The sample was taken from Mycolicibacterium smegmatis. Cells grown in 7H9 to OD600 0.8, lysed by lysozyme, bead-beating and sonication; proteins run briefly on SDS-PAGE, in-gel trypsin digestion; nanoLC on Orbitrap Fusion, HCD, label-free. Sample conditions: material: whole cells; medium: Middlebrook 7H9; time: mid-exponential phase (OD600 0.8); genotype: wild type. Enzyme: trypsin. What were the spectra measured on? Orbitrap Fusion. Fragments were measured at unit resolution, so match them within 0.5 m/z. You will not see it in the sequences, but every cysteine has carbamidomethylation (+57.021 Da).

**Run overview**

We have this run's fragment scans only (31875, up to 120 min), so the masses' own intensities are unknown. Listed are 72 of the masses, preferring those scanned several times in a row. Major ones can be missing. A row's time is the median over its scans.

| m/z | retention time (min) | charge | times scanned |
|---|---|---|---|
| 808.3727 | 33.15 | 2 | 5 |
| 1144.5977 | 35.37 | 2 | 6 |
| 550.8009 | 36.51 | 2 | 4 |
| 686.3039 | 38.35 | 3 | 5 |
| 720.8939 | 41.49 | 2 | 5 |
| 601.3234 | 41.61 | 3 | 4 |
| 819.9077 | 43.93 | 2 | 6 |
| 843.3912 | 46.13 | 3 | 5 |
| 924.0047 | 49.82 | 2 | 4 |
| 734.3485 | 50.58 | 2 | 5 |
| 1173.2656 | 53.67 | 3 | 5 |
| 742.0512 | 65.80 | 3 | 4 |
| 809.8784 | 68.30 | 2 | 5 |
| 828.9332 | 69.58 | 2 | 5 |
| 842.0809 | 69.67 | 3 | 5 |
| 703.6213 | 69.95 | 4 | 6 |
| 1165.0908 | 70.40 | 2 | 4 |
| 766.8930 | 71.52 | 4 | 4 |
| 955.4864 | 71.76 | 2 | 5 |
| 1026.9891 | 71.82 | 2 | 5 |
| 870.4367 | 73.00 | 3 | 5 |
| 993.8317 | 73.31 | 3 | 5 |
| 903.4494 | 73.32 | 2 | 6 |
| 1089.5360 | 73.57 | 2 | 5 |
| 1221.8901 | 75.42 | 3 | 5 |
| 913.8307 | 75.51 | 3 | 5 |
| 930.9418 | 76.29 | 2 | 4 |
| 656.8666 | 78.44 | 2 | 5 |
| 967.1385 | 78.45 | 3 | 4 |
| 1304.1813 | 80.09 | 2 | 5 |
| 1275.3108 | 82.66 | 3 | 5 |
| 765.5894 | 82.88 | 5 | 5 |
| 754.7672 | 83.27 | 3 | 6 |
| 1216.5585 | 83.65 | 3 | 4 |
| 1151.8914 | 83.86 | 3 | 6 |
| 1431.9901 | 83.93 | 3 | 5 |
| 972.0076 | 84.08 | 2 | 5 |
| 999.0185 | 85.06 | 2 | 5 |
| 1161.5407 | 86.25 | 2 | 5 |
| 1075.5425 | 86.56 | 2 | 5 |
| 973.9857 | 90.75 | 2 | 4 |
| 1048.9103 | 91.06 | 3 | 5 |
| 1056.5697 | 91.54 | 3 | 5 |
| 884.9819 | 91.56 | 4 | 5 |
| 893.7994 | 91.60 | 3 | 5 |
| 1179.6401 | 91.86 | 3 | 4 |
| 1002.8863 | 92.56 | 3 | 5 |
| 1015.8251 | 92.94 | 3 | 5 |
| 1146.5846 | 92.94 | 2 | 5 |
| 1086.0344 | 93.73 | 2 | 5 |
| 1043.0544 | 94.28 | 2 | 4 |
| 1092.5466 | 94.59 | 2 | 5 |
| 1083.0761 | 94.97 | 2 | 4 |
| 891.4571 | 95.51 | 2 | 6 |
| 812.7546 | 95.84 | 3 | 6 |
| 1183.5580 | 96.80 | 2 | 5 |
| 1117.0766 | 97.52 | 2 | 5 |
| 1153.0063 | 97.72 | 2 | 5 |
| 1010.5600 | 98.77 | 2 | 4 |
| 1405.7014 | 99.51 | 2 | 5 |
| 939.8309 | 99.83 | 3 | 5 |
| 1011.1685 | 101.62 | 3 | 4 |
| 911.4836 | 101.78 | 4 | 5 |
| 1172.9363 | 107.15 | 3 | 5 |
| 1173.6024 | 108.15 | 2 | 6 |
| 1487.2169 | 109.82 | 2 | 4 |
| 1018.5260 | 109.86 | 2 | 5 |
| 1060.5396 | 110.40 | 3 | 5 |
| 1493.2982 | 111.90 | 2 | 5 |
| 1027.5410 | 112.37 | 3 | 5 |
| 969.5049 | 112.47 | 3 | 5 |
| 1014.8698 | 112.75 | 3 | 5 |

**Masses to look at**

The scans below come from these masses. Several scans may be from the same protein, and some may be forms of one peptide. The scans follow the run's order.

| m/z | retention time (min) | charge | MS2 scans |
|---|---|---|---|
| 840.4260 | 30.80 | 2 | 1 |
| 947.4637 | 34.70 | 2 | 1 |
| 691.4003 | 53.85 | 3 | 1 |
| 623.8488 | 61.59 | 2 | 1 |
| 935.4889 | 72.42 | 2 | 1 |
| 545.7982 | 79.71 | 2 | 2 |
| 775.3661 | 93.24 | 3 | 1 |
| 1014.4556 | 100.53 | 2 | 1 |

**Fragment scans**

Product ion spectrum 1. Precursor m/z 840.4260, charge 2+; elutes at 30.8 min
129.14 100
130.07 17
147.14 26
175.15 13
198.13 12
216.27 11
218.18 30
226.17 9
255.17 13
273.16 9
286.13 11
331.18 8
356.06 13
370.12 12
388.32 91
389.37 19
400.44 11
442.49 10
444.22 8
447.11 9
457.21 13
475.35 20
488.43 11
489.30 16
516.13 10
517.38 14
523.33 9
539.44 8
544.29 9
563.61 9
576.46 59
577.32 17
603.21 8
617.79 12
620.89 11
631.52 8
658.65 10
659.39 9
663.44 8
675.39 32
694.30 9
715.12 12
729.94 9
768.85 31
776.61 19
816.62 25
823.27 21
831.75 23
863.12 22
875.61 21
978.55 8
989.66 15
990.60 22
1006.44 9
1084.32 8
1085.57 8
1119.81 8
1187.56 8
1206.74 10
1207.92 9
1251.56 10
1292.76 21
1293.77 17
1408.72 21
Fragment ions: [(129.14, "y1-H2O"), (388.32, "y4"), (576.46, "y6"), (675.39, "y7 or b14²⁺"), (768.85, "y15²⁺"), (218.18, "y2"), (147.14, "y1"), (831.75, "precursor-H2O²⁺"), (1292.76, "y13"), (875.61, "y9"), (475.35, "b5"), (389.37, "y4 iso1"), (577.32, "y6 iso1"), (1293.77, "y13 iso1"), (489.30, "y5"), (989.66, "y10"), (457.21, "b5-H2O"), (255.17, "b3-H2O"), (273.16, "b3"), (544.29, "b6-H2O"), (663.44, "a7"), (331.18, "y3")]
Proposed sequence: GSKDSSENSLVSTGLAK
Assignment confidence: confident

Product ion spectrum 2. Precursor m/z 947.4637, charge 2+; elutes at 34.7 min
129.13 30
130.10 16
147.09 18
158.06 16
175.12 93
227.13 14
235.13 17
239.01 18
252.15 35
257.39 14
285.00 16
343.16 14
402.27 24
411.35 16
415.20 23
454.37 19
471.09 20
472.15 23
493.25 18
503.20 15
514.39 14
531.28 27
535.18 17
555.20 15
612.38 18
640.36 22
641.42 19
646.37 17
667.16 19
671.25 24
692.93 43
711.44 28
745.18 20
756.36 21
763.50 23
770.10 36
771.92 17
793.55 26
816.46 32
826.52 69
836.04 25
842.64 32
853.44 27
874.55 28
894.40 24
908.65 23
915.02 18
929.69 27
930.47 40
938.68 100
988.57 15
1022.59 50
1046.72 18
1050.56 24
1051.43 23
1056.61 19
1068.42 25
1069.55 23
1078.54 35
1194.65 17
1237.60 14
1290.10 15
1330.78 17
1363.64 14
Fragment ions: [(938.68, "precursor-H2O²⁺"), (175.12, "y1"), (826.52, "b7"), (770.10, "y13²⁺"), (1078.54, "b9"), (816.46, "y7"), (711.44, "b6"), (531.28, "y4"), (1068.42, "y9"), (402.27, "y3"), (1050.56, "y9-H2O or a9"), (640.36, "b5"), (612.38, "a5"), (493.25, "b4"), (646.37, "y5"), (158.06, "y1-NH3"), (514.39, "y4-NH3"), (1237.60, "y11-NH3"), (227.13, "b2"), (1363.64, "b12")]
Proposed sequence: LLEHFADHDGLDEARR
Assignment confidence: confident

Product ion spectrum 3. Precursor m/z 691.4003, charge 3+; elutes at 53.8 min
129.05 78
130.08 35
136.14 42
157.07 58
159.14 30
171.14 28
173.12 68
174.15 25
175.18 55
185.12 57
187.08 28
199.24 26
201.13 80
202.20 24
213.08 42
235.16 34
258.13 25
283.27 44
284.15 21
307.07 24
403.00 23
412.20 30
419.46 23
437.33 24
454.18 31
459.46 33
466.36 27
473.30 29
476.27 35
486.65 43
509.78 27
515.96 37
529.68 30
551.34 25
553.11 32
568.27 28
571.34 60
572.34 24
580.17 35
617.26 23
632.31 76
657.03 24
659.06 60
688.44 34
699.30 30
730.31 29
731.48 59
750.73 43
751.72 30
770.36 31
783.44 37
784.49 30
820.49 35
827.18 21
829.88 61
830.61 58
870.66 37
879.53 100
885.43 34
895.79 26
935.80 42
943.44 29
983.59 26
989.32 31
Fragment ions: [(129.05, "y1-H2O"), (632.31, "y7"), (571.34, "b17³⁺"), (731.48, "y8"), (830.61, "y9"), (157.07, "a2"), (185.12, "b2"), (476.27, "y5"), (459.46, "b9²⁺"), (943.44, "y10"), (187.08, "y2-NH3"), (419.46, "b4")]
Proposed sequence: ALPHADKPSVLLVVGVNGTGK
Assignment confidence: fairly confident

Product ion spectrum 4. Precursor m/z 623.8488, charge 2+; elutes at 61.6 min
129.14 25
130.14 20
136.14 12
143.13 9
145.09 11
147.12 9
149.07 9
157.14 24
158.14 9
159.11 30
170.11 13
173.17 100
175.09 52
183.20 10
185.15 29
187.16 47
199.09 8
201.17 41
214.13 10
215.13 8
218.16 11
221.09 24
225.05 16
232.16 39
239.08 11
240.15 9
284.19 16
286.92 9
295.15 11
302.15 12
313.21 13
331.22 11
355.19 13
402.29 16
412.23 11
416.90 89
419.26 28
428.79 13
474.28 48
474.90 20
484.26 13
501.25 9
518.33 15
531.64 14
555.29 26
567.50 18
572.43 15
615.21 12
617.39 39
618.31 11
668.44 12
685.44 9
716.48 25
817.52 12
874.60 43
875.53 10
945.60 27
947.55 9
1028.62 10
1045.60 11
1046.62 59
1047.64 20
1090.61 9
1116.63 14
Fragment ions: [(416.90, "y7²⁺"), (175.09, "y1"), (474.28, "y8²⁺"), (185.15, "b2"), (555.29, "y5-NH3"), (157.14, "a2 or y1-H2O"), (567.50, "y10²⁺"), (572.43, "y5"), (313.21, "y2-H2O"), (484.26, "y4-NH3"), (668.44, "y6-NH3"), (331.22, "y2"), (501.25, "y4"), (947.55, "y8"), (286.92, "y5²⁺"), (685.44, "y6")]
Proposed sequence: IADDFLAGLRR
Assignment confidence: confident

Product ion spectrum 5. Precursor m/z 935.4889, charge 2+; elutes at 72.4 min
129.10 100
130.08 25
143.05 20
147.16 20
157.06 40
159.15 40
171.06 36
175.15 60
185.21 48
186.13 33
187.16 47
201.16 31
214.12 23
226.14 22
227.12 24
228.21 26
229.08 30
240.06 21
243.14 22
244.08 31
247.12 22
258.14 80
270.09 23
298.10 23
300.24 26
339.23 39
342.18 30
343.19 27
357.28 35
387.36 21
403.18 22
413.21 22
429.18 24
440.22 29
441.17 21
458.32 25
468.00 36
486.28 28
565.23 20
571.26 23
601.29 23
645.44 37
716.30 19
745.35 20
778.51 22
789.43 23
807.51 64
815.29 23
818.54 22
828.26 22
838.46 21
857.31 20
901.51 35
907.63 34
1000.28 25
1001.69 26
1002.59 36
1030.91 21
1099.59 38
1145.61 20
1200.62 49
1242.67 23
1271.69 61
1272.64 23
Fragment ions: [(258.14, "b3"), (807.51, "y7"), (1271.69, "y11"), (175.15, "y1"), (1200.62, "y10"), (187.16, "b2"), (159.15, "a2"), (157.06, "y1-H2O"), (339.23, "b4-H2O"), (1099.59, "y9"), (357.28, "b4"), (486.28, "b5"), (458.32, "a5"), (1272.64, "y11 iso1"), (789.43, "y7-H2O"), (403.18, "y3")]
Proposed sequence: SVAVEIATYEGPIHLDR
Assignment confidence: confident

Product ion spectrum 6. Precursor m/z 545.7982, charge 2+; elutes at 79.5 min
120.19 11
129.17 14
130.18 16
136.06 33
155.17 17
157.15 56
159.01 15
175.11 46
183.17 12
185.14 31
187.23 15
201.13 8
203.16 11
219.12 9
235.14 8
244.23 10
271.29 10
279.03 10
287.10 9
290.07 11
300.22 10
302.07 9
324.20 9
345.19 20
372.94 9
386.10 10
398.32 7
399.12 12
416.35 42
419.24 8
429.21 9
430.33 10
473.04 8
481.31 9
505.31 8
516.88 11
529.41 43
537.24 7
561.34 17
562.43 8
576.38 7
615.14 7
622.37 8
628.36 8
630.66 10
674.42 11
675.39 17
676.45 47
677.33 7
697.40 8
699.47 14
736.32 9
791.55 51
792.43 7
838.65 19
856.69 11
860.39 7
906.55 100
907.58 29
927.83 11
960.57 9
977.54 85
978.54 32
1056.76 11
Relative to scan 4, the neutral mass is about 156.10 Da lighter. The peaks in common include that scan's b2 and y1. Moved by the same mass: that scan's y4 to 345.19 (y3 here), y5 to 416.35 (y4 here), y6 to 529.41 (y5 here), y8 to 791.55 (y7 here).
Fragment ions: [(906.55, "y8"), (977.54, "y9"), (157.15, "a2"), (791.55, "y7"), (676.45, "y6"), (175.11, "y1"), (529.41, "y5"), (416.35, "y4"), (978.54, "y9 iso1"), (185.14, "b2"), (907.58, "y8 iso1"), (345.19, "y3"), (675.39, "b6"), (120.19, "F immonium"), (300.22, "b3"), (960.57, "y9-NH3"), (398.32, "y4-H2O"), (792.43, "y7 iso1"), (677.33, "y6 iso1")]
Proposed sequence: IADDFLAGLR
Assignment confidence: confident

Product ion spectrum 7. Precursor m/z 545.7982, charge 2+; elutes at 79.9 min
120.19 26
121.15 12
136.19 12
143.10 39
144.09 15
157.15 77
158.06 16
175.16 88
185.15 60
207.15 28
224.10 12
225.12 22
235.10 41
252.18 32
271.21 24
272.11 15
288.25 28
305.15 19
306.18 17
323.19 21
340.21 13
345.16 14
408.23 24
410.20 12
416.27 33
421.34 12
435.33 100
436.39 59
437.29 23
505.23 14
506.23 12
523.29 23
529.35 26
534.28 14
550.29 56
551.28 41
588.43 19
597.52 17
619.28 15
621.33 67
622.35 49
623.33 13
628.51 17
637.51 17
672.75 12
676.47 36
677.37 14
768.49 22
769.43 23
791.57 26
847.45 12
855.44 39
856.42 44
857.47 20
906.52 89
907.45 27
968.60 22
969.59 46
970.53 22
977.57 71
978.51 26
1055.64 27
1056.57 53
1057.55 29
The same precursor as scan 6 and at about the same time. The peaks in common include scan 6's y1, y3, y4, y5, y6, y7, y8 and y9.
Fragment ions: [(906.52, "y8"), (175.16, "y1"), (157.15, "a2 or y1-H2O"), (977.57, "y9"), (185.15, "b2"), (676.47, "y6"), (416.27, "y4"), (288.25, "y2"), (907.45, "y8 iso1"), (120.19, "F immonium"), (791.57, "y7"), (978.51, "y9 iso1"), (529.35, "y5"), (271.21, "y2-NH3"), (534.28, "a5"), (345.16, "y3"), (677.37, "y6 iso1")]
Proposed sequence: IADDFLAGLR
Assignment confidence: confident

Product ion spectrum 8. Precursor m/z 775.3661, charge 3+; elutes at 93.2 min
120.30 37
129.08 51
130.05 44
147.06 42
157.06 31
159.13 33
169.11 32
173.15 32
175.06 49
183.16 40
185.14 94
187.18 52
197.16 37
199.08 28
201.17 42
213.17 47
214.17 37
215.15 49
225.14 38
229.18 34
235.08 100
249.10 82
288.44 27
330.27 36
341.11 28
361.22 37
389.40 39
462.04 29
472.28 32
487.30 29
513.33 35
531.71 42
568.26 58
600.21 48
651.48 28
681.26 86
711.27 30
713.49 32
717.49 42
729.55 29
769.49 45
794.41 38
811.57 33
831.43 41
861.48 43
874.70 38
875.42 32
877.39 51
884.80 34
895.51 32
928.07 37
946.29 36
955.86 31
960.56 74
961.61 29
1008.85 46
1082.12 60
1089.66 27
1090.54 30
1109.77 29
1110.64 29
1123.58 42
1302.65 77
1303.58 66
Fragment ions: [(249.10, "b2"), (1302.65, "y11"), (1303.58, "y11 iso1"), (877.39, "b16²⁺"), (175.06, "y1"), (120.30, "F immonium"), (159.13, "W immonium"), (875.42, "y15²⁺"), (157.06, "y1-H2O"), (711.27, "y6-H2O or y12-H2O²⁺"), (1090.54, "y9"), (729.55, "y6"), (651.48, "y11²⁺"), (288.44, "y2")]
Proposed sequence: TM(+15.99)MPVPDPHPDVFDTGWPLR
Assignment confidence: leaning
Runners-up: TMM(+15.99)PVPDPHPDVFDTGWPLR [doubtful]
Positional isomers that this scan does not fully resolve.

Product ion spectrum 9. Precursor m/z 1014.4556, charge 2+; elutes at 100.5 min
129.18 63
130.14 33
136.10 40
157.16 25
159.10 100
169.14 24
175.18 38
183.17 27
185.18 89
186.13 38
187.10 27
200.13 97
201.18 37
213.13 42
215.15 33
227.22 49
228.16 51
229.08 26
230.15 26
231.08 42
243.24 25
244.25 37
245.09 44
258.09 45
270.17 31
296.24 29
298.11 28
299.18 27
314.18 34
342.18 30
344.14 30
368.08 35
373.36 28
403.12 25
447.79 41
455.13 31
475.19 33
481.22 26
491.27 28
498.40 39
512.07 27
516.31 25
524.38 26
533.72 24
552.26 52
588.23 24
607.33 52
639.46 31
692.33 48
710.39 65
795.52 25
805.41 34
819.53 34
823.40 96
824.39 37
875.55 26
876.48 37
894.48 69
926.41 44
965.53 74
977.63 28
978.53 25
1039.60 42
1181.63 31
Fragment ions: [(823.40, "b8"), (965.53, "b10"), (894.48, "b9"), (710.39, "b7"), (129.18, "y2-H2O"), (552.26, "b5"), (692.33, "b7-H2O"), (876.48, "b9-H2O"), (824.39, "b8 iso1"), (368.08, "b3"), (805.41, "b8-H2O"), (639.46, "b6"), (1181.63, "b12"), (524.38, "a5"), (481.22, "b4"), (795.52, "a8")]
Proposed sequence: HDDLASALAATDLDEDDLAG
Assignment confidence: confident

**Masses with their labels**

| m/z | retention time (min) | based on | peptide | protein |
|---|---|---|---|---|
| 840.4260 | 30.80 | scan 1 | GSKDSSENSLVSTGLAK | Acyl-ACP thioesterase superfamily protein (A0QQX4) |
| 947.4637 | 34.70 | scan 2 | LLEHFADHDGLDEARR | Swt1-like HEPN domain-containing protein (I7FFP8) |
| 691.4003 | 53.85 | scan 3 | ALPHADKPSVLLVVGVNGTGK | - |
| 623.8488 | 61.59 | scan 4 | IADDFLAGLRR | Acyl-ACP thioesterase superfamily protein (A0QQX4) |
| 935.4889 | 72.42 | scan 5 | SVAVEIATYEGPIHLDR | Swt1-like HEPN domain-containing protein (I7FFP8) |
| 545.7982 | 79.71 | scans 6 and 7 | IADDFLAGLR | Acyl-ACP thioesterase superfamily protein (A0QQX4) |
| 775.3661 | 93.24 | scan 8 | TM(+15.99)MPVPDPHPDVFDTGWPLR (site uncertain) | Acyl-ACP thioesterase superfamily protein (A0QQX4) |
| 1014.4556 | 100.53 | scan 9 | HDDLASALAATDLDEDDLAG | SnoaL-like domain-containing protein (A0QQA3) |

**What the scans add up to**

- Scans 1, 4, 6, 7 and 8: 4 peptides of Acyl-ACP thioesterase superfamily protein (MSMEG_0909, A0QQX4). These scans cover residues 7-43 and 148-158 of its 282 residues.
- Scans 2 and 5: 2 peptides of Swt1-like HEPN domain-containing protein (MSMEI_1212, I7FFP8). These scans cover residues 121-136 and 239-255 of its 373 residues.